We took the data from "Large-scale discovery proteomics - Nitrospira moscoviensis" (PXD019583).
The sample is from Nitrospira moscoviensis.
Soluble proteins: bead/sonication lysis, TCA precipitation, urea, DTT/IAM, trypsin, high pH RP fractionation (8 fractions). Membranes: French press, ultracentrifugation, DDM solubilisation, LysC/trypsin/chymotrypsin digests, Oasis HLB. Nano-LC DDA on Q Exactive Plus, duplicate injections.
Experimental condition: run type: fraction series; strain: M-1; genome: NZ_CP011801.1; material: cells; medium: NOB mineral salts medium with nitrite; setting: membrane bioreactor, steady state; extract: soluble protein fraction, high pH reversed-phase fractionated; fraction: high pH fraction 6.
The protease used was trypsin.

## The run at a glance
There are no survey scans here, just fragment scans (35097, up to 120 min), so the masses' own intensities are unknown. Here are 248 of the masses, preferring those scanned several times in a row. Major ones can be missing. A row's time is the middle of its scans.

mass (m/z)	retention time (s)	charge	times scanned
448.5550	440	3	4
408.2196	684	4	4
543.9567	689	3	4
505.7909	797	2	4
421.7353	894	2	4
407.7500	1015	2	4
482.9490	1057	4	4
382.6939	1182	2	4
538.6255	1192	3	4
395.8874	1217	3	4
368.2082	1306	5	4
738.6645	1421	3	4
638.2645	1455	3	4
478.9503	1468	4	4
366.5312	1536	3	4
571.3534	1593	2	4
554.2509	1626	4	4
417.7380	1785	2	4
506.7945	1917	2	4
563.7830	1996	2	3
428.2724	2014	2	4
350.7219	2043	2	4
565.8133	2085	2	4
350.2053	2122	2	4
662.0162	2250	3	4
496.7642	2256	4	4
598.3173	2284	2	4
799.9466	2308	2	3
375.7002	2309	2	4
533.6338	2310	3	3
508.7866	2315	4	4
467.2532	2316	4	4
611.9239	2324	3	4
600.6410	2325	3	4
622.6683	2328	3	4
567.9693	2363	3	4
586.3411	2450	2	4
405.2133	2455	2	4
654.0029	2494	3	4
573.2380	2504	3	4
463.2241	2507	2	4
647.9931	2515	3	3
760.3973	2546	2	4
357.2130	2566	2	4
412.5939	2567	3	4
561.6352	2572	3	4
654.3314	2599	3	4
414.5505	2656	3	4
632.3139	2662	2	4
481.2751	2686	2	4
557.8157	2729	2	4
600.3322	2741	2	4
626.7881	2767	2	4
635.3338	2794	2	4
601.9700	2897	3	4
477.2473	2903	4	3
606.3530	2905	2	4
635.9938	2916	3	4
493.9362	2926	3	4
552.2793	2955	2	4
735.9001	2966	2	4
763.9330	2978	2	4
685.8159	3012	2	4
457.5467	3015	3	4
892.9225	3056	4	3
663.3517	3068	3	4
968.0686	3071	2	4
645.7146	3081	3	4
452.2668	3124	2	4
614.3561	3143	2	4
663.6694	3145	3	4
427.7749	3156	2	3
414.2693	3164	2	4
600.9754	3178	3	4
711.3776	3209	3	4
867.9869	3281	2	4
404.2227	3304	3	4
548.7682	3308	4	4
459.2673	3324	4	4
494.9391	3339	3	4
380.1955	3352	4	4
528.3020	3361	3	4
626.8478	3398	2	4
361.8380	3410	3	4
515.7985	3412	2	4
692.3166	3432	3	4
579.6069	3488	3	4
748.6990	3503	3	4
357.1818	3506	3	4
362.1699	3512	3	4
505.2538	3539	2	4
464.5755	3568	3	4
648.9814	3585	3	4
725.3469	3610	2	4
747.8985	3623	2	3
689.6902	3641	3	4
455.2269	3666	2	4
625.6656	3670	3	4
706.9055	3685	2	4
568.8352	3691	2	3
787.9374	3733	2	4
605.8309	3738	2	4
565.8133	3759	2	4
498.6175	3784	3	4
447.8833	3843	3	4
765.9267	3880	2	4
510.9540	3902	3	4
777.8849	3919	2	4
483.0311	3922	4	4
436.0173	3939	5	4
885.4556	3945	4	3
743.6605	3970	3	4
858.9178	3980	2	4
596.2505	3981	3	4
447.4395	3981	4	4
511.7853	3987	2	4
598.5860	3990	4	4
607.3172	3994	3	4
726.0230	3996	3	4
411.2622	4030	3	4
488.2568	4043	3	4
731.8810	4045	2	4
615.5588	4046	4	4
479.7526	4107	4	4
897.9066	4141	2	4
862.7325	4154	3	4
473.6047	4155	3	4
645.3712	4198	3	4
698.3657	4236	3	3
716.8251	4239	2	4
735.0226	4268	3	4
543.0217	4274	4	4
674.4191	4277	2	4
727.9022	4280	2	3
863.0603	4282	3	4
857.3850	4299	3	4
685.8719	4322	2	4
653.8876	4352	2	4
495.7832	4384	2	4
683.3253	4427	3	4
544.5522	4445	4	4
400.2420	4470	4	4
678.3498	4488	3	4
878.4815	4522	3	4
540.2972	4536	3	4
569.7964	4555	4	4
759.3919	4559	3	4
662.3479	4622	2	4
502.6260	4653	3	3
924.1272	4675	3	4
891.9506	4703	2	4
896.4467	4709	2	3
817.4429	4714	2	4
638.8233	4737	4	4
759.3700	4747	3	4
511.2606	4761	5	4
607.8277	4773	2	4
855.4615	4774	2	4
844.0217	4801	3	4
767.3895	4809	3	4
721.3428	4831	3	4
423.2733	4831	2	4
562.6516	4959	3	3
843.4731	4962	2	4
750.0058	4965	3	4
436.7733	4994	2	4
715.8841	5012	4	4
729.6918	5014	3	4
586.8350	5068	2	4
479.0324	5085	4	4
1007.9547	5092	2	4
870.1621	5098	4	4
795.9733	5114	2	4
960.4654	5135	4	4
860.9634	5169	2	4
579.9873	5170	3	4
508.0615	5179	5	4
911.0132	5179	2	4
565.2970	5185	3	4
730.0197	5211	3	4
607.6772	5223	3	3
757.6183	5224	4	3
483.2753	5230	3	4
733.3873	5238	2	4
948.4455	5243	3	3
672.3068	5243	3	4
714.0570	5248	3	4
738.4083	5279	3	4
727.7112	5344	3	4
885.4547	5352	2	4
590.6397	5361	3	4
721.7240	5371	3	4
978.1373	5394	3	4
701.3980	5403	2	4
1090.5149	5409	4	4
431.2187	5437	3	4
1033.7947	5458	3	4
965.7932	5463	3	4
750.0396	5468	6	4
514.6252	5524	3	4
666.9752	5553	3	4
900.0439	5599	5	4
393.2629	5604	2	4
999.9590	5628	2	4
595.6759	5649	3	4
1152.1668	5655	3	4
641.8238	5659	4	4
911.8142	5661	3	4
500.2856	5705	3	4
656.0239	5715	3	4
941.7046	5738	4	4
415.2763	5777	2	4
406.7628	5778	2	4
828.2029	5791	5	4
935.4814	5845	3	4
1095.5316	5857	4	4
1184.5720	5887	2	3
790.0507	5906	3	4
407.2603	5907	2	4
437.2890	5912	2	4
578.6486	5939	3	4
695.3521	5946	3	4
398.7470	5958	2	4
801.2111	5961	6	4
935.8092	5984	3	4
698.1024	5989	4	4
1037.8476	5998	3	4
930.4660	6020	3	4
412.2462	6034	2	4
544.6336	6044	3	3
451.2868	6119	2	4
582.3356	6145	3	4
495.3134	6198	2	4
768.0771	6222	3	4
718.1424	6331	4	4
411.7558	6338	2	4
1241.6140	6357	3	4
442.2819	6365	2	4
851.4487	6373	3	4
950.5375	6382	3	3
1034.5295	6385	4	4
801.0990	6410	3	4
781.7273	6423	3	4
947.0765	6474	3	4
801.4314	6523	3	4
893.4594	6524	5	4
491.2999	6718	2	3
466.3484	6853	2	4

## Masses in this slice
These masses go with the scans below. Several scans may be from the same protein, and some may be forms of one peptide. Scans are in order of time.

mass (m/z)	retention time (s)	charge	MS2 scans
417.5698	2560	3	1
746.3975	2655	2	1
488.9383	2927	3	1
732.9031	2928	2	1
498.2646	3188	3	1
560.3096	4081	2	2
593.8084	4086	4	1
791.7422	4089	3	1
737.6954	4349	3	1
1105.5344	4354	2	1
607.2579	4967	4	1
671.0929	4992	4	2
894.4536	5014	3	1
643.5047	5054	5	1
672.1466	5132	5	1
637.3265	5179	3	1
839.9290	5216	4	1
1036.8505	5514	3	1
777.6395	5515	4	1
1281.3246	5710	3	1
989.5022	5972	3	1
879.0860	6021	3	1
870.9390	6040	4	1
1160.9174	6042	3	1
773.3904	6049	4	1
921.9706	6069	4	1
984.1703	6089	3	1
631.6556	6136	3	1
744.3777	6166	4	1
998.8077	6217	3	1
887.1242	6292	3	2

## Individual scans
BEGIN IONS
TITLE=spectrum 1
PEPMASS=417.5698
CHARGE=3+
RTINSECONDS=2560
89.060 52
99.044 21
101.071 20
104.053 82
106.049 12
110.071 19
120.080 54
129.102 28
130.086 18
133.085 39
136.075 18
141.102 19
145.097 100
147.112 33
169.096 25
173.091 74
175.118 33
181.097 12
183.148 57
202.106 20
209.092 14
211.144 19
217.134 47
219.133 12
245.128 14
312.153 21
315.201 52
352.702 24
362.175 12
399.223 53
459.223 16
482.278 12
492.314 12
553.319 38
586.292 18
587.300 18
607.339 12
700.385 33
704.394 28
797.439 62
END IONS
Proposed sequence: TAAPLPFAGHIR
Confidence: 99%
Next best: none
From: histidine kinase (NITMOv2_2680, A0A0K2GEP9)
Fragment annotation:
  110.071 imm. H
  120.080 imm. F
  145.097 a2
  173.091 b2
  175.118 y1
  399.223 y7++
  482.278 y4
  553.319 y5
  700.385 y6
  797.439 y7

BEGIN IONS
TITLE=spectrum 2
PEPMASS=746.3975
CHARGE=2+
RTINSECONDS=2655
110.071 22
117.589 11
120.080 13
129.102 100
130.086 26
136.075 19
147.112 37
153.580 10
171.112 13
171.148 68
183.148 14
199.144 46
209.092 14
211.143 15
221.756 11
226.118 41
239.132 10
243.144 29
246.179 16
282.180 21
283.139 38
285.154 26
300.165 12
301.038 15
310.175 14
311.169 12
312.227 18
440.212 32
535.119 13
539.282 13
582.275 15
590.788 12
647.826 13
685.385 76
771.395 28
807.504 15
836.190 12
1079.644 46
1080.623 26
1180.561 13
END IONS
Proposed sequence: VVLANSHGFIGSYK
Confidence: 90%
Next best: none
From: Peptidase U62 (pmbA, A0A0K2GA68)
Fragment annotation:
  110.071 imm. H
  120.080 imm. F
  129.102 y1-H2O
  130.086 y1-NH3
  136.075 imm. Y
  147.112 y1
  171.148 a2
  199.144 b2
  310.175 y2
  312.227 b3
  582.275 y11-NH3++
  590.788 y11++
  771.395 y7
  1180.561 y11
Likely co-fragmented peptide: IGNKPIAIPGGVEVK (2+, m/z 746.44): b2 171.112, y2 246.179, b3 285.154, y7 685.385, b8 807.504, y11 1079.644

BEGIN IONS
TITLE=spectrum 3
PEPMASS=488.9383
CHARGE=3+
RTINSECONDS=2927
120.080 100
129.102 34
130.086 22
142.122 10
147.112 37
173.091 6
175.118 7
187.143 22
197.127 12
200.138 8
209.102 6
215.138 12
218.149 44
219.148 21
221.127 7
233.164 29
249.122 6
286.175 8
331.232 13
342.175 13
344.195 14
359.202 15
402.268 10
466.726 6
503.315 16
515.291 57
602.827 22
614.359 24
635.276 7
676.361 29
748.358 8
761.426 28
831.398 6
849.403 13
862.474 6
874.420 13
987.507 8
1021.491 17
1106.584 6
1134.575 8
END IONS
Proposed sequence: IFSREDTITALAK
Confidence: 99%
Next best: none
From: Putative Tn7-like transposition protein C (NITMOv2_0118, A0A0K2G6J0)
Fragment annotation:
  120.080 imm. F
  129.102 y1-H2O
  130.086 y1-NH3
  147.112 y1
  173.091 int. TA
  187.143 int. TI-CO
  197.127 int. TI-H2O
  200.138 y2-H2O
  215.138 int. TI
  218.149 y2
  233.164 a2
  286.175 int. ITA
  331.232 y3
  402.268 y4
  503.315 y5
  602.827 y11++
  676.361 y12++
  748.358 b6
  831.398 b7-H2O
  849.403 b7
  1106.584 a10
  1134.575 b10

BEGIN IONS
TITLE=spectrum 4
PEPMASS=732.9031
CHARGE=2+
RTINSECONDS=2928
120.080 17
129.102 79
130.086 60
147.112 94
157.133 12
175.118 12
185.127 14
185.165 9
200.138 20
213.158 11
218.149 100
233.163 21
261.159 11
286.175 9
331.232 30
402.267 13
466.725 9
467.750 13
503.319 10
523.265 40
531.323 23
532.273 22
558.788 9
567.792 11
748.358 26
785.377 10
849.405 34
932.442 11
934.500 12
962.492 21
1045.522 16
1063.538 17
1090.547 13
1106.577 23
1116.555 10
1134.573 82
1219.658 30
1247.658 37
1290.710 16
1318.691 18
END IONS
Same neutral mass as scan 3, at another charge and at about the same time. Recurring here: that scan's b6, b7, b10, y1, y2, y3, y4 and y5.
Proposed sequence: IFSREDTITALAK
Confidence: 99%
Next best: none
From: Putative Tn7-like transposition protein C (NITMOv2_0118, A0A0K2G6J0)
Fragment annotation:
  120.080 imm. F
  129.102 y1-H2O
  130.086 y1-NH3
  147.112 y1
  157.133 int. AL-CO
  185.127 int. AL
  200.138 y2-H2O
  218.149 y2
  233.163 a2
  261.159 b2
  286.175 int. ITA
  331.232 y3
  402.267 y4
  503.319 y5
  523.265 b9-H2O++
  532.273 b9++
  558.788 b10-H2O++
  567.792 b10++
  748.358 b6
  849.405 b7
  934.500 a8
  962.492 b8
  1045.522 b9-H2O
  1063.538 b9
  1106.577 a10
  1116.555 b10-H2O
  1134.573 b10
  1219.658 a11
  1247.658 b11
  1318.691 b12

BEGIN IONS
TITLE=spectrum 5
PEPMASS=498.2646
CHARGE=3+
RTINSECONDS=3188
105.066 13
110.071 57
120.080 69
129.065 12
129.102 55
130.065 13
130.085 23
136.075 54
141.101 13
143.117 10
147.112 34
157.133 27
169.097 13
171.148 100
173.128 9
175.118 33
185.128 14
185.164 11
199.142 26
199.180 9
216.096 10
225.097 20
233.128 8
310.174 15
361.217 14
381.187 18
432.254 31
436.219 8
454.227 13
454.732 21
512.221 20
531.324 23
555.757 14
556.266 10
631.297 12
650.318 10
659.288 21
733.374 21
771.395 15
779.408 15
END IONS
Relative to scan 2, this peptide measures about 0.99 Da heavier. Recurring here: scan 2's b2, y1, y2 and y7.
Proposed sequence: VVLAN[+0.9840]SHGFIGSYK
Confidence: 90%
Next best: none
From: Peptidase U62 (pmbA, A0A0K2GA68)
Fragment annotation:
  110.071 imm. H
  120.080 imm. F
  129.102 y1-H2O
  130.085 y1-NH3
  136.075 imm. Y
  147.112 y1
  157.133 int. LA-CO
  171.148 a2
  185.128 int. LA
  199.142 b2
  225.097 int. SH
  310.174 y2
  436.219 y4-H2O
  454.227 y4
  454.732 y8++
  555.757 y10++
  771.395 y7

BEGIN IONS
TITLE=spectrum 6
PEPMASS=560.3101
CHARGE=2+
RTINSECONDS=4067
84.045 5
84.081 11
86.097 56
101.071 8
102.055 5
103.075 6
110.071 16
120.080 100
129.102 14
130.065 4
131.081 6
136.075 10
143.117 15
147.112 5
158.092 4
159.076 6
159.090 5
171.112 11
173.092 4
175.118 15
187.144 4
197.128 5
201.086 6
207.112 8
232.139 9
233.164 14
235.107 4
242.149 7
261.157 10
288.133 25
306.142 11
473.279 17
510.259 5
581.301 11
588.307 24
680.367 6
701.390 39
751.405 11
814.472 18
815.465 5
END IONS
Proposed sequence: ASFLLDQLGR
Confidence: 99%
Next best: none
From: Peptidase U62 (pmbA, A0A0K2GA68)
Fragment annotation:
  84.045 imm. Q-NH3
  86.097 imm. L/I
  101.071 imm. Q
  120.080 imm. F
  131.081 a2
  158.092 y1-NH3
  159.076 b2
  175.118 y1
  207.112 int. SF-CO
  232.139 y2
  233.164 int. FL-CO
  235.107 int. SF
  261.157 int. FL
  288.133 b3-H2O
  306.142 b3
  473.279 y4
  588.307 y5
  701.390 y6
  814.472 y7
Likely co-fragmented peptide: GLAEAVASFTR (2+, m/z 561.30): b2 171.112, b3 242.149, y5 581.301, y6 680.367, y7 751.405

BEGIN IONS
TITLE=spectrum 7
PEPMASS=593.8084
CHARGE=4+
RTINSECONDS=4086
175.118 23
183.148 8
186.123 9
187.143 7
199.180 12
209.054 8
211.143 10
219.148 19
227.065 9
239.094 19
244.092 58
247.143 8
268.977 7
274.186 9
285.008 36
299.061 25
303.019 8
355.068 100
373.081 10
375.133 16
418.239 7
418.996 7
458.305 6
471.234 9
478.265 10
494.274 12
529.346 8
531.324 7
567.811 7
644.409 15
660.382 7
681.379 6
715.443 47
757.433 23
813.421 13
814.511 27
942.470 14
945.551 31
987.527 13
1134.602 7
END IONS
Proposed sequence: IHRPDGTPLPLEEC[+57.0215]PMAIGLR
Confidence: 90%
Next best: none
From: histidine kinase (NITMOv2_2680, A0A0K2GEP9)
Fragment annotation:
  175.118 y1
  458.305 y4
  494.274 b9++
  529.346 y5
  660.382 y6
  757.433 y7
  987.527 b9

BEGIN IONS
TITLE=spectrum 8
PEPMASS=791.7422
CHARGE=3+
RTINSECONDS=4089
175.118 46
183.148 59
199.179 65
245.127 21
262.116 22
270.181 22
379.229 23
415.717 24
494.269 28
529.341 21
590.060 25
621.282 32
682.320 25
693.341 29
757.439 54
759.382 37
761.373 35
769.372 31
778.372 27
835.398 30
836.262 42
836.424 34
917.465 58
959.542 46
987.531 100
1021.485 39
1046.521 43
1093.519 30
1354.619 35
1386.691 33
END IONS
Proposed sequence: IHRPDGTPLPLEEC[+57.0215]PMAIGLR via the M+1 peak
Confidence: 90%
Next best: none
From: histidine kinase (NITMOv2_2680, A0A0K2GEP9)
Fragment annotation:
  175.118 y1
  494.269 b9++
  529.341 y5
  693.341 y12++
  757.439 y7
  759.382 b7-H2O
  917.465 y8
  959.542 a9
  987.531 b9
  1046.521 y9

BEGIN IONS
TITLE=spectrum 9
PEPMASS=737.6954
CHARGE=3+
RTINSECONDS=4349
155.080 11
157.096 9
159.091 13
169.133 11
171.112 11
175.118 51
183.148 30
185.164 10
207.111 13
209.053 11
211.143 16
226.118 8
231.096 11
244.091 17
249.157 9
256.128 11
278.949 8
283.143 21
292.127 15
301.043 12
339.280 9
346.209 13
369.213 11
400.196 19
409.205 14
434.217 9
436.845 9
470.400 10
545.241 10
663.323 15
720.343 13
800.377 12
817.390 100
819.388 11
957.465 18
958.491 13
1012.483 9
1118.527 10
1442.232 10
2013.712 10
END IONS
Proposed sequence: SSSFSLSVSPIATEPGTGAMQR via the M+1 peak
Confidence: 90%
Next best: none
From: Peptidase U62 (pmbA, A0A0K2GA68)
Fragment annotation:
  155.080 int. PG
  175.118 y1
  183.148 int. PI-CO
  211.143 int. PI
  231.096 int. TE
  244.091 b3-H2O
  256.128 int. PGT
  369.213 int. SPIA
  400.196 y8-H2O++
  409.205 y8++
  434.217 y3
  545.241 y5-NH3
  663.323 y6
  720.343 y7
  800.377 y8-NH3
  817.390 y8
  1118.527 y11

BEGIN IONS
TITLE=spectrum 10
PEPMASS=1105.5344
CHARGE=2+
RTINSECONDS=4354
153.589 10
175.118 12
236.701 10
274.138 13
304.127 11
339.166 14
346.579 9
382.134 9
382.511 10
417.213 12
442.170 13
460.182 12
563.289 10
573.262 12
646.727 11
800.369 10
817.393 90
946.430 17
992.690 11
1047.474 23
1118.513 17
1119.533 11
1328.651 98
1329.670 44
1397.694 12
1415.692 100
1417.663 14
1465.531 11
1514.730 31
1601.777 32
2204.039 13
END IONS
Proposed sequence: SSSFSLSVSPIATEPGTGAMQR
Confidence: 90%
Next best: none
From: Peptidase U62 (pmbA, A0A0K2GA68)
Fragment annotation:
  175.118 y1
  274.138 int. SVS
  800.369 y8-NH3
  817.393 y8
  946.430 y9
  1047.474 y10
  1118.513 y11
  1328.651 y13
  1415.692 y14
  1514.730 y15
  1601.777 y16

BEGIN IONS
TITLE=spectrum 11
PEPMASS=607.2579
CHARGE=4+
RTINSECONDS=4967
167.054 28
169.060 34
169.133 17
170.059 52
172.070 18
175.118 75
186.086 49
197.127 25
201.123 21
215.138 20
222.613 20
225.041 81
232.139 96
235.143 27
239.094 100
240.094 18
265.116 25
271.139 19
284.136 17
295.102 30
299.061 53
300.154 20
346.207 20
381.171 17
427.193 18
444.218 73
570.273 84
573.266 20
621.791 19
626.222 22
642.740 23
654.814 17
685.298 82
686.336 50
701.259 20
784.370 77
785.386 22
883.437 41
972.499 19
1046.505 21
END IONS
Proposed sequence: not identified

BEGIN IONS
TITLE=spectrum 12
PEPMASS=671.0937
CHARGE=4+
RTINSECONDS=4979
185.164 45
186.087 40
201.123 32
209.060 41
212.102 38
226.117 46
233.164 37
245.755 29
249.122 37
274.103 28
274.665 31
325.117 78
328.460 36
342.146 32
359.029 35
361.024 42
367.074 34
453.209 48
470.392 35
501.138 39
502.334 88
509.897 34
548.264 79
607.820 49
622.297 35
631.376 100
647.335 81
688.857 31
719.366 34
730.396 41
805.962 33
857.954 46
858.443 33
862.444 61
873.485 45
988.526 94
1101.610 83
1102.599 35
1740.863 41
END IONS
Proposed sequence: NPFKPGYYGEANNKIDELETLIR
Confidence: 90%
Next best: none
From: Putative Tn7-like transposition protein C (NITMOv2_0118, A0A0K2G6J0)
Fragment annotation:
  212.102 b2
  342.146 b3-NH3
  502.334 y4
  631.376 y5
  857.954 y15++
  988.526 y8
  1101.610 y9

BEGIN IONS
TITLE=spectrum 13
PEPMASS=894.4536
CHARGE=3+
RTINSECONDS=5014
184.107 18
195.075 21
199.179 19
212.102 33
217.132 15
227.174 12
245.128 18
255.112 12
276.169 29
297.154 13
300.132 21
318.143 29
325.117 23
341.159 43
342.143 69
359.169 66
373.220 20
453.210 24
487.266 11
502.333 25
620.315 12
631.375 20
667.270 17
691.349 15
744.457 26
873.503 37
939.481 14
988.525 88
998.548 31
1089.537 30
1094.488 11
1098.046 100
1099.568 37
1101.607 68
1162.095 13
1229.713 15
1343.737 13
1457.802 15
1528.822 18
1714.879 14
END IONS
The same neutral mass as scan 12, in a different charge state. The peaks in common include that scan's b2, y4, y5, y8 and y9.
Proposed sequence: NPFKPGYYGEANNKIDELETLIR
Confidence: 99%
Next best: none
From: Putative Tn7-like transposition protein C (NITMOv2_0118, A0A0K2G6J0)
Fragment annotation:
  184.107 a2
  195.075 b2-NH3
  199.179 int. LI-CO
  212.102 b2
  217.132 int. PF-CO
  227.174 int. LI
  245.128 int. PF
  276.169 int. FK
  318.143 int. PGY
  341.159 b3-H2O
  342.143 b3-NH3
  359.169 b3
  373.220 int. PFK
  487.266 b4
  502.333 y4
  631.375 y5
  667.270 int. PGYYGE
  744.457 y6
  873.503 y7
  939.481 y16++
  988.525 y8
  1089.537 y19-NH3++
  1098.046 y19++
  1101.607 y9
  1162.095 y20++
  1229.713 y10
  1343.737 y11
  1528.822 y13
  1714.879 y15

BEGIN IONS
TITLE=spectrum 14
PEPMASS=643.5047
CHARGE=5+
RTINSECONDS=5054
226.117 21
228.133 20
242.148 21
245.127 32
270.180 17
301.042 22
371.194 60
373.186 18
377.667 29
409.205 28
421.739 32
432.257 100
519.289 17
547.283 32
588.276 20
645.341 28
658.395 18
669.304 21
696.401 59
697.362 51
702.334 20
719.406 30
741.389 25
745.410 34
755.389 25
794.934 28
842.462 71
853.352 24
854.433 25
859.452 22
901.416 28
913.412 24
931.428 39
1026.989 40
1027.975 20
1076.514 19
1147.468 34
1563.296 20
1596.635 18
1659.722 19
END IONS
Proposed sequence: EYEKHPFPFQQLVWVHMDC[+57.0215]PPDGSLR via the M+1 peak
Confidence: 85%
Next best: something else - 15%
From: Putative Tn7-like transposition protein C (NITMOv2_0118, A0A0K2G6J0)
Fragment annotation:
  371.194 y7++
  373.186 int. PFQ
  432.257 y4
  547.283 y5
  588.276 b9++
  669.304 b5-H2O
  741.389 y7
  901.416 y8
  913.412 b7-H2O
  931.428 b7
  1147.468 y10

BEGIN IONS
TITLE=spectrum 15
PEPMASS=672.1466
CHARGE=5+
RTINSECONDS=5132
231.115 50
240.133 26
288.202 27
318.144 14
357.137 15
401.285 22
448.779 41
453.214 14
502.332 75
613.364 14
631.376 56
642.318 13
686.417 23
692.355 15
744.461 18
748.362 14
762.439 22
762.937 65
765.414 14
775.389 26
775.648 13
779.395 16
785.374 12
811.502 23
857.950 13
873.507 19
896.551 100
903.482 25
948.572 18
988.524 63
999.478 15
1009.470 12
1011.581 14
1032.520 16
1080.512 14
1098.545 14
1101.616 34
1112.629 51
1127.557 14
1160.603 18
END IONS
Proposed sequence: GSLPYRNPFKPGYYGEANNKIDELETLIR via the M+2 peak
Confidence: 85%
Next best: something else - 15%
From: Putative Tn7-like transposition protein C (NITMOv2_0118, A0A0K2G6J0)
Fragment annotation:
  240.133 b3-H2O
  288.202 y2
  318.144 int. PGY
  401.285 y3
  502.332 y4
  613.364 y5-H2O
  631.376 y5
  744.461 y6
  775.389 int. PYRNPF
  857.950 y15++
  873.507 y7
  988.524 y8
  1032.520 b9
  1101.616 y9
  1127.557 b20++
  1160.603 b10

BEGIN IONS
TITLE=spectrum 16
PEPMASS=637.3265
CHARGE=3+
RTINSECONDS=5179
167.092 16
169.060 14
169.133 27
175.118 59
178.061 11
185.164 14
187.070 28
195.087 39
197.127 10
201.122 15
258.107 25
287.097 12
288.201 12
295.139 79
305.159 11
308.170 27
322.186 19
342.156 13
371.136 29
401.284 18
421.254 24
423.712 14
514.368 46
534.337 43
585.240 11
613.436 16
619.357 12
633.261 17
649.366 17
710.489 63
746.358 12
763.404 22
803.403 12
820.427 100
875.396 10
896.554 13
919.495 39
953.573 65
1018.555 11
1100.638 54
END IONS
Proposed sequence: QMFKDIEVVGNDLVFR
Confidence: 90%
Next best: none
From: Peptidase U62 (pmbA, A0A0K2GA68)
Fragment annotation:
  175.118 y1
  287.097 int. GND
  305.159 y2-NH3
  322.186 y2
  421.254 y3
  534.337 y4
  633.261 b5-NH3
  649.366 y5
  763.404 y6
  803.403 y7-NH3
  820.427 y7
  875.396 b7-NH3
  919.495 y8
  1018.555 y9
Likely co-fragmented peptide: EGAMLLGHFGGEPVLLIR (3+, m/z 637.01): b2 187.070, b3 258.107, y2 288.201, y3 401.284, y4 514.368, y5 613.436, y6 710.489, y8 896.554, y9 953.573, y10 1100.638

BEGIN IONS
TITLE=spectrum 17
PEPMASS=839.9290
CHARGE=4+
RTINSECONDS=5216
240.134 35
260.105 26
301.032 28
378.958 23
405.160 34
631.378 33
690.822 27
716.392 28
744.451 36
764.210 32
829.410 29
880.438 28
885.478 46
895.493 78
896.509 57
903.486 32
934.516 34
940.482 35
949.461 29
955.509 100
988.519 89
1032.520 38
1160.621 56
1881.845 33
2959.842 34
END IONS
Proposed sequence: GSLPYRNPFKPGYYGEANNKIDELETLIR via the M+2 peak
Confidence: 35%
Next best: GSLPYRNPFKPGYYGEANN[+0.9840]KIDELETLIR via the M+1 peak - 15%; GSLPYRNPFKPGYYGEAN[+0.9840]NKIDELETLIR via the M+1 peak - 10%; something else - 40%
From: Putative Tn7-like transposition protein C (NITMOv2_0118, A0A0K2G6J0), if the peptide is right
Fragment annotation (top candidate):
  240.134 b3-H2O
  631.378 y5
  744.451 y6
  949.461 b17++
  988.519 y8
  1032.520 b9
  1160.621 b10

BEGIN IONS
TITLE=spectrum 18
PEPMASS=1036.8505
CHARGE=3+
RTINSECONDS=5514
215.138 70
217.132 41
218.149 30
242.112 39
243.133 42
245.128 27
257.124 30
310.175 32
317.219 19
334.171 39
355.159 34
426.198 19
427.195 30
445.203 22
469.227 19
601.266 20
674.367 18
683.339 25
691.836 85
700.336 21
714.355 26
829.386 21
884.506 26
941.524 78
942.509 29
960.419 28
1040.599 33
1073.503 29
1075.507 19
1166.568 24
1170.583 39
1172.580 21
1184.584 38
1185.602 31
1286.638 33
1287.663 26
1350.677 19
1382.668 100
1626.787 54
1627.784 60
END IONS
Proposed sequence: EILDGKYDHLPEQAFYM[+15.9949]VGPIEEVVAK via the M+2 peak
Confidence: 90%
Next best: none
From: ATP synthase subunit beta (atpD, A0A0K2G7Z8)
Fragment annotation:
  215.138 a2
  218.149 y2
  243.133 b2
  317.219 y3
  355.159 int. PEQ
  426.198 int. PEQA
  469.227 int. PIEE
  674.367 y6
  884.506 y8
  941.524 y9
  1040.599 y10
  1166.568 b10-H2O
  1170.583 y11-NH3
  1184.584 b10
  1350.677 y12

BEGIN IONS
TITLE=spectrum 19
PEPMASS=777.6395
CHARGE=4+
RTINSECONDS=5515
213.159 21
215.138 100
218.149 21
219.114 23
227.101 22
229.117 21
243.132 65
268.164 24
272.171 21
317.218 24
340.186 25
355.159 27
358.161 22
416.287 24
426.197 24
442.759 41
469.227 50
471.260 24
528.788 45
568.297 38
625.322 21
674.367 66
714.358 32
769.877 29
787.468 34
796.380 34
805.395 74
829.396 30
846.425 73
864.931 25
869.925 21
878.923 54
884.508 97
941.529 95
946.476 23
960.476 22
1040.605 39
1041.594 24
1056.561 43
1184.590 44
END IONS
Proposed sequence: EILDGKYDHLPEQAFYM[+15.9949]VGPIEEVVAK via the M+1 peak
Confidence: 99%
Next best: none
From: ATP synthase subunit beta (atpD, A0A0K2G7Z8)
Fragment annotation:
  215.138 a2
  218.149 y2
  219.114 int. AF
  227.101 int. PE
  229.117 int. LD
  243.132 b2
  268.164 int. GPI
  317.218 y3
  340.186 int. LPE
  355.159 int. PEQ
  358.161 int. EEV
  416.287 y4
  426.197 int. PEQA
  442.759 y8++
  469.227 int. PIEE
  471.260 y9++
  568.297 int. PIEEV
  674.367 y6
  769.877 b13++
  787.468 y7
  796.380 b14-H2O++
  805.395 b14++
  869.925 b15-H2O++
  878.923 b15++
  884.508 y8
  941.529 y9
  960.476 b16++
  1040.605 y10
  1184.590 b10

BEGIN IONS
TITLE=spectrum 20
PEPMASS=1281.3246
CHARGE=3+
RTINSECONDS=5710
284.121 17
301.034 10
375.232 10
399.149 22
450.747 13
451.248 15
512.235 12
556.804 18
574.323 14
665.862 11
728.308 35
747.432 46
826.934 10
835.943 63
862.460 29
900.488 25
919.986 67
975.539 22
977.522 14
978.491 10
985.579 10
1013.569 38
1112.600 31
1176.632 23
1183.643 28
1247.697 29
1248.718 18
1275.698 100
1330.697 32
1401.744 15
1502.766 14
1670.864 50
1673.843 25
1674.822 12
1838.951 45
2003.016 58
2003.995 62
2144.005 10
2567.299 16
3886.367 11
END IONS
Proposed sequence: RGSITSVQAIYVPADDLTDPAPATAFAHLDATTVLSR via the M+1 peak
Confidence: 90%
Next best: none
From: ATP synthase subunit beta (atpD, A0A0K2G7Z8)
Fragment annotation:
  284.121 int. PAD
  375.232 y3
  399.149 int. PADD
  450.747 b9++
  451.248 b9++ M+1
  512.235 int. PADDL
  556.804 y10++
  665.862 y12++
  747.432 y7
  826.934 y16-H2O++
  835.943 y16++
  862.460 y8
  900.488 b9
  919.986 y18++
  975.539 y9
  985.579 a10
  1013.569 b10
  1112.600 y10
  1176.632 b11
  1183.643 y11
  1247.697 a12
  1275.698 b12
  1330.697 y12
  1401.744 y13
  1670.864 y16
  1673.843 b16
  2003.016 b19

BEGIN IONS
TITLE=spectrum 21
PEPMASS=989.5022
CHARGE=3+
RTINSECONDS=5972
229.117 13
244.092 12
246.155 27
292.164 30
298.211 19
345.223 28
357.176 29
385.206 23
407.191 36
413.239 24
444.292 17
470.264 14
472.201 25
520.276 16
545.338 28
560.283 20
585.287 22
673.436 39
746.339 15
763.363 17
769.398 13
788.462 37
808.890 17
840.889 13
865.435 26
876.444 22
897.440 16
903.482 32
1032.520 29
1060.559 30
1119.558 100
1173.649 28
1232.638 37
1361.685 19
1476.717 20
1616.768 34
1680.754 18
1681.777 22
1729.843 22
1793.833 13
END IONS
Proposed sequence: YKDLQDIIAILGM[+15.9949]DELSEDDKTVVAR
Confidence: 99%
Next best: none
From: ATP synthase subunit beta (atpD, A0A0K2G7Z8)
Fragment annotation:
  229.117 int. DL
  244.092 int. QD
  246.155 y2
  292.164 b2
  298.211 int. IIA
  345.223 y3
  357.176 int. DLQ
  407.191 b3
  413.239 int. DIIA
  444.292 y4
  472.201 int. DLQD
  520.276 b4
  545.338 y5
  560.283 y10++
  673.436 y6
  746.339 b6-NH3
  763.363 b6
  788.462 y7
  808.890 y15-CH4SO++
  840.889 y15++
  865.435 y16-CH4SO++
  876.444 b7
  897.440 y16++
  903.482 y8
  1032.520 y9
  1060.559 b9
  1119.558 y10
  1173.649 b10
  1232.638 y11
  1361.685 y12
  1476.717 y13
  1616.768 y15-CH4SO
  1680.754 y15
  1729.843 y16-CH4SO
  1793.833 y16

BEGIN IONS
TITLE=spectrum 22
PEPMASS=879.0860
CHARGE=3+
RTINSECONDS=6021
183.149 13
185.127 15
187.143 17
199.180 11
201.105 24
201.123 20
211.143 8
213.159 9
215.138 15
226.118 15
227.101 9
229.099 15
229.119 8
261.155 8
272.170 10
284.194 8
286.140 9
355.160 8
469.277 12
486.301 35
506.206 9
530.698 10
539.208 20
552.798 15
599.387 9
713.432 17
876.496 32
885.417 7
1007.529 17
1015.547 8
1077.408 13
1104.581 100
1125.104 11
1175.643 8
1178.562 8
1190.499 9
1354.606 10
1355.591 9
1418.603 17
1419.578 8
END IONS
Proposed sequence: WEM[+15.9949]AHYQDLLDIPMYNIPTIR
Confidence: 90%
Next best: none
From: Putative Tn7-like transposition protein C (NITMOv2_0118, A0A0K2G6J0)
Fragment annotation:
  183.149 int. IP-CO
  187.143 int. TI-CO
  201.105 int. PM-CO
  201.123 int. DL-CO
  211.143 int. IP
  215.138 int. TI
  229.099 int. PM
  229.119 int. DL
  469.277 y4-NH3
  486.301 y4
  506.206 int. PMYN
  530.698 b8-NH3++
  539.208 b8++
  552.798 y9++
  599.387 y5
  713.432 y6
  876.496 y7
  1007.529 y8
  1077.408 b8
  1104.581 y9
  1190.499 b9
  1354.606 b11-CH4SO
  1418.603 b11

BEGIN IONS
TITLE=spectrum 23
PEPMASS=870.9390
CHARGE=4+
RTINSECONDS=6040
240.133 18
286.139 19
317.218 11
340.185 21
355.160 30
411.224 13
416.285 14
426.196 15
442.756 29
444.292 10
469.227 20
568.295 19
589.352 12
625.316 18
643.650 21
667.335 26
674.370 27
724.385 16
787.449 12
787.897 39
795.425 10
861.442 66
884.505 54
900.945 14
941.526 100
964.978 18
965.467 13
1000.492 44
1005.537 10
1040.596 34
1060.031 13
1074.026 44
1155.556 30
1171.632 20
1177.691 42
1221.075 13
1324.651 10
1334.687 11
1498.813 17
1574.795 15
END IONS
Proposed sequence: SFREILDGKYDHLPEQAFYMVGPIEEVVAK
Confidence: 99%
Next best: none
From: ATP synthase subunit beta (atpD, A0A0K2G7Z8)
Fragment annotation:
  286.139 int. LDG
  317.218 y3
  340.185 int. LPE
  355.160 int. PEQ
  416.285 y4
  426.196 int. PEQA
  442.756 y8++
  469.227 int. PIEE
  568.295 int. PIEEV
  643.650 b16+++
  667.335 b17+++
  674.370 y6
  787.449 y7
  787.897 b13++
  861.442 b7
  884.505 y8
  900.945 b15++
  941.526 y9
  964.978 b16++
  1000.492 b17++
  1040.596 y10
  1074.026 b18++
  1155.556 b19++
  1171.632 y11
  1221.075 b20++
  1324.651 b11
  1334.687 y12
  1574.795 b13

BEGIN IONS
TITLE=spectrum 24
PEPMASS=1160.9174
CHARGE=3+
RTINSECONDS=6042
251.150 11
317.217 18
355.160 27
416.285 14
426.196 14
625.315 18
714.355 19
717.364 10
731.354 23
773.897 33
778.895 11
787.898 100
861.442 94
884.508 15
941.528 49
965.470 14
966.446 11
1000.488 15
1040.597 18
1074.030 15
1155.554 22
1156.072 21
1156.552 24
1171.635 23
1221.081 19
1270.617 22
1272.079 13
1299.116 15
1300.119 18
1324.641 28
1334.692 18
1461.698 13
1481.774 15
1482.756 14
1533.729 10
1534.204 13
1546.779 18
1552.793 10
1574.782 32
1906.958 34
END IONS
Same neutral mass as scan 23, at another charge and at about the same time. The peaks in common include that scan's b20++, y3, y4, y8, y9, y10, y11 and y12.
Proposed sequence: SFREILDGKYDHLPEQAFYMVGPIEEVVAK
Confidence: 90%
Next best: none
From: ATP synthase subunit beta (atpD, A0A0K2G7Z8)
Fragment annotation:
  251.150 int. HL
  317.217 y3
  355.160 int. PEQ
  416.285 y4
  426.196 int. PEQA
  731.354 b12++
  778.895 b13-H2O++
  787.898 b13++
  861.442 b7
  884.508 y8
  941.528 y9
  1000.488 b17++
  1040.597 y10
  1074.030 b18++
  1155.554 b19++
  1171.635 y11
  1221.081 b20++
  1270.617 b21++
  1299.116 b22++
  1324.641 b11
  1334.692 y12
  1461.698 b12
  1481.774 y13
  1552.793 y14
  1574.782 b13
  1906.958 y17

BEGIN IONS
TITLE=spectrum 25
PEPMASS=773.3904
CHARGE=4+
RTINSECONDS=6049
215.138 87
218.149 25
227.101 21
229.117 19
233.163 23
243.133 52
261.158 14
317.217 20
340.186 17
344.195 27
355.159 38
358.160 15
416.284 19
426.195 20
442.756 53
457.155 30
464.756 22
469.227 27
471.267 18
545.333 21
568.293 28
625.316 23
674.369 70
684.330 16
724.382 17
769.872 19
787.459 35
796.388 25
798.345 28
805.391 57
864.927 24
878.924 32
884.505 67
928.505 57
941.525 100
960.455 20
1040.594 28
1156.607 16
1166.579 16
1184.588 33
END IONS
Relative to scan 23, the neutral mass is about 390.19 Da lighter. Recurring here: scan 23's y3, y4, y6, y7, y8, y8++, y9 and y10. Moved by the same mass, divided by the ion's charge: scan 23's b13 to 1184.588 (b10 here), b16++ to 769.872 (b13++ here), b17++ to 805.391 (b14++ here), b18++ to 878.924 (b15++ here), b19++ to 960.455 (b16++ here).
Proposed sequence: EILDGKYDHLPEQAFYMVGPIEEVVAK
Confidence: 99%
Next best: none
From: ATP synthase subunit beta (atpD, A0A0K2G7Z8)
Fragment annotation:
  215.138 a2
  218.149 y2
  227.101 int. PE
  229.117 int. LD
  243.133 b2
  317.217 y3
  340.186 int. LPE
  355.159 int. PEQ
  358.160 int. EEV
  416.284 y4
  426.195 int. PEQA
  442.756 y8++
  469.227 int. PIEE
  471.267 y9++
  568.293 int. PIEEV
  674.369 y6
  769.872 b13++
  787.459 y7
  796.388 b14-H2O++
  805.391 b14++
  878.924 b15++
  884.505 y8
  941.525 y9
  960.455 b16++
  1040.594 y10
  1166.579 b10-H2O
  1184.588 b10

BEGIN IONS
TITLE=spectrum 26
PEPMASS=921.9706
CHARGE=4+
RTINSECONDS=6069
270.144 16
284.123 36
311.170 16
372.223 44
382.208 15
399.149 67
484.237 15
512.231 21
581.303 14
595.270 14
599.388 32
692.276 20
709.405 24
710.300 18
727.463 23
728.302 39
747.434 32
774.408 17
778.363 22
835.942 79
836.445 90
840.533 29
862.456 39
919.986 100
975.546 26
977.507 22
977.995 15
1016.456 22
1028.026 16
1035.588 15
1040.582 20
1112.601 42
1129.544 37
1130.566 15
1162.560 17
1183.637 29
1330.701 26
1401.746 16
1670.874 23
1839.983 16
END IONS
Proposed sequence: GSITSVQAIYVPADDLTDPAPATAFAHLDATTVLSR
Confidence: 90%
Next best: none
From: ATP synthase subunit beta (atpD, A0A0K2G7Z8)
Fragment annotation:
  270.144 int. PAT
  284.123 int. PAD
  399.149 int. PADD
  512.231 int. PADDL
  581.303 y17+++
  747.434 y7
  835.942 y16++
  836.445 y16++ M+1
  862.456 y8
  919.986 y18++
  975.546 y9
  977.507 y19++
  1028.026 y20++
  1112.601 y10
  1183.637 y11
  1330.701 y12
  1401.746 y13
  1670.874 y16

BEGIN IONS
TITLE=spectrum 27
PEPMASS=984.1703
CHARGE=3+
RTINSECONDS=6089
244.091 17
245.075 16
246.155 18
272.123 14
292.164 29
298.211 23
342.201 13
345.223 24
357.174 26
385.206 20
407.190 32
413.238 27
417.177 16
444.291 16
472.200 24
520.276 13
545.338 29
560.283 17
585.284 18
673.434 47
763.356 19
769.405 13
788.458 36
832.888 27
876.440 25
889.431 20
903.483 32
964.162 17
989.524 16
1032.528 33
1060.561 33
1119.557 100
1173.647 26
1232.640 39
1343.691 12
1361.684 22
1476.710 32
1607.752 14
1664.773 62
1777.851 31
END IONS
Compared with scan 21, the neutral mass is about 16.00 Da lighter. Recurring here: that scan's y7, y8, y9, y10, y10++, y11, y12 and y13. Shifted by that mass, divided by the ion's charge: that scan's y15 to 1664.773, y15++ to 832.888, y16 to 1777.851, y16++ to 889.431.
Proposed sequence: YKDLQDIIAILGMDELSEDDKTVVAR
Confidence: 99%
Next best: none
From: ATP synthase subunit beta (atpD, A0A0K2G7Z8)
Fragment annotation:
  244.091 int. QD
  245.075 int. DE
  246.155 y2
  292.164 b2
  298.211 int. IIA
  342.201 int. DII
  345.223 y3
  357.174 int. DLQ
  407.190 b3
  413.238 int. DIIA
  417.177 int. LGMD
  444.291 y4
  472.200 int. DLQD
  520.276 b4
  545.338 y5
  560.283 y10++
  673.434 y6
  763.356 b6
  788.458 y7
  832.888 y15++
  876.440 b7
  889.431 y16++
  903.483 y8
  989.524 b8
  1032.528 y9
  1060.561 b9
  1119.557 y10
  1173.647 b10
  1232.640 y11
  1361.684 y12
  1476.710 y13
  1607.752 y14
  1664.773 y15
  1777.851 y16

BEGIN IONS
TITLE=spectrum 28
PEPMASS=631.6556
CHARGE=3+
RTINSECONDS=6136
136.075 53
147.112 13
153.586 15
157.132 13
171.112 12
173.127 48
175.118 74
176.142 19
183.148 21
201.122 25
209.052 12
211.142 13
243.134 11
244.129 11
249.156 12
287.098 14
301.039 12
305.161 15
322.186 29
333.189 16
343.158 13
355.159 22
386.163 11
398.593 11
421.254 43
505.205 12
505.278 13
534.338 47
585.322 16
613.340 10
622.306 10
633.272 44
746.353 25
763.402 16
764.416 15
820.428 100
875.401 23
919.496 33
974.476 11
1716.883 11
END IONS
Compared with scan 16, the neutral mass is about 17.01 Da lighter. Shared peaks include scan 16's y1, y2, y3, y4, y6, y7 and y8.
Proposed sequence: [-17.0265]-QMFKDIEVVGNDLVFR
Confidence: 99%
Next best: none
From: Peptidase U62 (pmbA, A0A0K2GA68)
Fragment annotation:
  175.118 y1
  243.134 int. IE
  244.129 int. KD
  287.098 int. GND
  305.161 y2-NH3
  322.186 y2
  343.158 int. NDL
  386.163 int. VGND
  421.254 y3
  534.338 y4
  633.272 b5
  746.353 b6
  763.402 y6
  820.428 y7
  875.401 b7
  919.496 y8

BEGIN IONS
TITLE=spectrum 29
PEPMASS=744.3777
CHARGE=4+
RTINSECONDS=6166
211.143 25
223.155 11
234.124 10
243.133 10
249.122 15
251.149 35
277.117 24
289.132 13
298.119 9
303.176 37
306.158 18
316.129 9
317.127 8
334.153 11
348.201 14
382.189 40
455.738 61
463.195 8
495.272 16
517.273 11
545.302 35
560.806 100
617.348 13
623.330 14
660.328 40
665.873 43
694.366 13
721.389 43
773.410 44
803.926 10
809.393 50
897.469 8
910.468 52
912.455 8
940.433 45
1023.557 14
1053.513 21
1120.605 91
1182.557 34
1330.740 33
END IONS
Proposed sequence: LHMIQADMLEWFEPLPIHIDLEQR
Confidence: 99%
Next best: none
From: Putative Tn7-like transposition protein C (NITMOv2_0118, A0A0K2G6J0)
Fragment annotation:
  211.143 int. PL
  223.155 a2
  243.133 int. LE
  249.122 int. FE-CO
  251.149 b2
  277.117 int. FE
  298.119 int. EW-H2O
  303.176 y2
  306.158 int. WF-CO
  316.129 int. EW
  334.153 int. WF
  348.201 int. PIH
  382.189 b3
  455.738 y7++
  463.195 int. EWF
  495.272 b4
  545.302 y4
  560.806 y9++
  617.348 y10++
  623.330 b5
  660.328 y5
  665.873 y11++
  694.366 b6
  721.389 y12-H2O++
  773.410 y6
  803.926 y13++
  809.393 b7
  910.468 y7
  940.433 b8
  1023.557 y8
  1053.513 b9
  1120.605 y9
  1182.557 b10
  1330.740 y11

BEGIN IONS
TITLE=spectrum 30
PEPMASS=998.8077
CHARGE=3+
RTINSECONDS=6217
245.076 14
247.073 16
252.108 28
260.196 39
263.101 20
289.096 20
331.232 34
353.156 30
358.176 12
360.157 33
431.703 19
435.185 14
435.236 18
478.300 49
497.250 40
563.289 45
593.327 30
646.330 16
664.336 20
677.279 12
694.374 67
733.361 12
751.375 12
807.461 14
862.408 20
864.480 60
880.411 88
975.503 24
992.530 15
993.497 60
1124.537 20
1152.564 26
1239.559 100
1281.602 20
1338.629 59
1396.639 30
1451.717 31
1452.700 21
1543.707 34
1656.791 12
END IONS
Proposed sequence: HNTPITSELMDVLFDEC[+57.0215]QGITDFAIK
Confidence: 99%
Next best: none
From: Putative Tn7-like transposition protein C (NITMOv2_0118, A0A0K2G6J0)
Fragment annotation:
  245.076 int. DE
  247.073 int. MD
  252.108 b2
  260.196 y2
  263.101 int. FD
  289.096 int. C[+57.0215]Q
  331.232 y3
  353.156 b3
  360.157 int. LMD
  431.703 b8-H2O++
  435.185 int. TDFA
  478.300 y4
  497.250 b9++
  563.289 b5
  593.327 y5
  646.330 b6-H2O
  664.336 b6
  694.374 y6
  733.361 b7-H2O
  751.375 b7
  807.461 y7
  862.408 b8-H2O
  864.480 y8
  880.411 b8
  992.530 y9
  993.497 b9
  1124.537 b10
  1152.564 y10
  1239.559 b11
  1281.602 y11
  1338.629 b12
  1396.639 y12
  1451.717 b13
  1543.707 y13
  1656.791 y14

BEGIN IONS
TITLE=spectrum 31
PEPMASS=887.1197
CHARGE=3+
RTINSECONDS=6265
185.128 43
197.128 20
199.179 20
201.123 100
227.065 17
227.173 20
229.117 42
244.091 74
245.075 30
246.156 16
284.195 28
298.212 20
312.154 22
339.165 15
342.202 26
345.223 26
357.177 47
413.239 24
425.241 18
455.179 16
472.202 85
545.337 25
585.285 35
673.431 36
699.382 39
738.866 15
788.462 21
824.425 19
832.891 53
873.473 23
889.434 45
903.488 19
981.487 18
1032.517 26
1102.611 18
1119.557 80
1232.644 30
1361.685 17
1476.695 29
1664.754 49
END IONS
Relative to scan 27, the neutral mass is about 291.15 Da lighter. Recurring here: that scan's y9, y10, y11, y12, y13, y15, y15++ and y16++. Shifted by that mass: that scan's b4 to 229.117 (b2 here), b6 to 472.202 (b4 here), b7 to 585.285 (b5 here).
Proposed sequence: DLQDIIAILGMDELSEDDKTVVAR
Confidence: 99%
Next best: none
From: ATP synthase subunit beta (atpD, A0A0K2G7Z8)
Fragment annotation:
  185.128 int. IA
  199.179 int. II-CO
  201.123 a2
  227.065 int. DE-H2O
  227.173 int. II
  229.117 b2
  244.091 int. QD
  245.075 int. DE
  246.156 y2
  284.195 int. ILG
  298.212 int. IIA
  339.165 b3-H2O
  342.202 int. DII
  345.223 y3
  357.177 b3
  413.239 int. DIIA
  455.179 b4-NH3
  472.202 b4
  545.337 y5
  585.285 b5
  673.431 y6
  738.866 y13++
  788.462 y7
  832.891 y15++
  889.434 y16++
  903.488 y8
  981.487 y18++
  1032.517 y9
  1119.557 y10
  1232.644 y11
  1361.685 y12
  1476.695 y13
  1664.754 y15

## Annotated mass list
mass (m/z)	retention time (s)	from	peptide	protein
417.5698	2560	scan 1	TAAPLPFAGHIR	histidine kinase (A0A0K2GEP9)
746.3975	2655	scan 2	VVLANSHGFIGSYK	pmbA
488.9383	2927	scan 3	IFSREDTITALAK	Putative Tn7-like transposition protein C (A0A0K2G6J0)
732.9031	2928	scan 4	IFSREDTITALAK	Putative Tn7-like transposition protein C (A0A0K2G6J0)
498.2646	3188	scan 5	VVLAN[+0.9840]SHGFIGSYK	pmbA
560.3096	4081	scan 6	ASFLLDQLGR	pmbA
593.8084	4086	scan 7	IHRPDGTPLPLEEC[+57.0215]PMAIGLR	histidine kinase (A0A0K2GEP9)
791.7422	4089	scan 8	IHRPDGTPLPLEEC[+57.0215]PMAIGLR via the M+1 peak	histidine kinase (A0A0K2GEP9)
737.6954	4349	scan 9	SSSFSLSVSPIATEPGTGAMQR via the M+1 peak	pmbA
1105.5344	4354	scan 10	SSSFSLSVSPIATEPGTGAMQR	pmbA
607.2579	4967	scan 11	not assigned	-
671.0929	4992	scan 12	NPFKPGYYGEANNKIDELETLIR	Putative Tn7-like transposition protein C (A0A0K2G6J0)
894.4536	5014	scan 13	NPFKPGYYGEANNKIDELETLIR	Putative Tn7-like transposition protein C (A0A0K2G6J0)
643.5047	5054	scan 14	EYEKHPFPFQQLVWVHMDC[+57.0215]PPDGSLR via the M+1 peak	Putative Tn7-like transposition protein C (A0A0K2G6J0)
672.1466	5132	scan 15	GSLPYRNPFKPGYYGEANNKIDELETLIR via the M+2 peak	Putative Tn7-like transposition protein C (A0A0K2G6J0)
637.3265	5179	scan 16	QMFKDIEVVGNDLVFR	pmbA
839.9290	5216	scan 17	GSLPYRNPFKPGYYGEANNKIDELETLIR via the M+2 peak (only a guess)	Putative Tn7-like transposition protein C (A0A0K2G6J0), if the peptide is right
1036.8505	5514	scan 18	EILDGKYDHLPEQAFYM[+15.9949]VGPIEEVVAK via the M+2 peak	atpD
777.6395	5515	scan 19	EILDGKYDHLPEQAFYM[+15.9949]VGPIEEVVAK via the M+1 peak	atpD
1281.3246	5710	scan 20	RGSITSVQAIYVPADDLTDPAPATAFAHLDATTVLSR via the M+1 peak	atpD
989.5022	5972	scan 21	YKDLQDIIAILGM[+15.9949]DELSEDDKTVVAR	atpD
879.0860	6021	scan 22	WEM[+15.9949]AHYQDLLDIPMYNIPTIR	Putative Tn7-like transposition protein C (A0A0K2G6J0)
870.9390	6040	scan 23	SFREILDGKYDHLPEQAFYMVGPIEEVVAK	atpD
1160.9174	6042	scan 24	SFREILDGKYDHLPEQAFYMVGPIEEVVAK	atpD
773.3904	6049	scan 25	EILDGKYDHLPEQAFYMVGPIEEVVAK	atpD
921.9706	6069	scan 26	GSITSVQAIYVPADDLTDPAPATAFAHLDATTVLSR	atpD
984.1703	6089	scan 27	YKDLQDIIAILGMDELSEDDKTVVAR	atpD
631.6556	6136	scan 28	[-17.0265]-QMFKDIEVVGNDLVFR	pmbA
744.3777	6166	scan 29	LHMIQADMLEWFEPLPIHIDLEQR	Putative Tn7-like transposition protein C (A0A0K2G6J0)
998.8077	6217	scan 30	HNTPITSELMDVLFDEC[+57.0215]QGITDFAIK	Putative Tn7-like transposition protein C (A0A0K2G6J0)
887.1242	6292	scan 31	DLQDIIAILGMDELSEDDKTVVAR	atpD

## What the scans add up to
- Scans 1, 7 and 8: 2 peptides of histidine kinase (NITMOv2_2680, A0A0K2GEP9). These scans cover residues 69-80 and 200-220 of its 650 residues.
- Scans 2, 5, 6, 9, 10, 16 and 28: 4 peptides of Peptidase U62 (pmbA, A0A0K2GA68). These scans cover residues 170-205, 275-284 and 428-443 of its 461 residues.
- Scans 3, 4, 12, 13, 14, 15, 22, 29 and 30: 7 peptides of Putative Tn7-like transposition protein C (NITMOv2_0118, A0A0K2G6J0). These scans cover residues 16-36, 41-53, 70-93, 100-128, 172-197 and 334-359 of its 530 residues. Scan 17 may belong here too.
- Scans 18, 19, 20, 21, 23, 24, 25, 26, 27 and 31: 6 peptides of ATP synthase subunit beta (atpD, A0A0K2G7Z8). These scans cover residues 304-340, 384-409 and 443-472 of its 480 residues.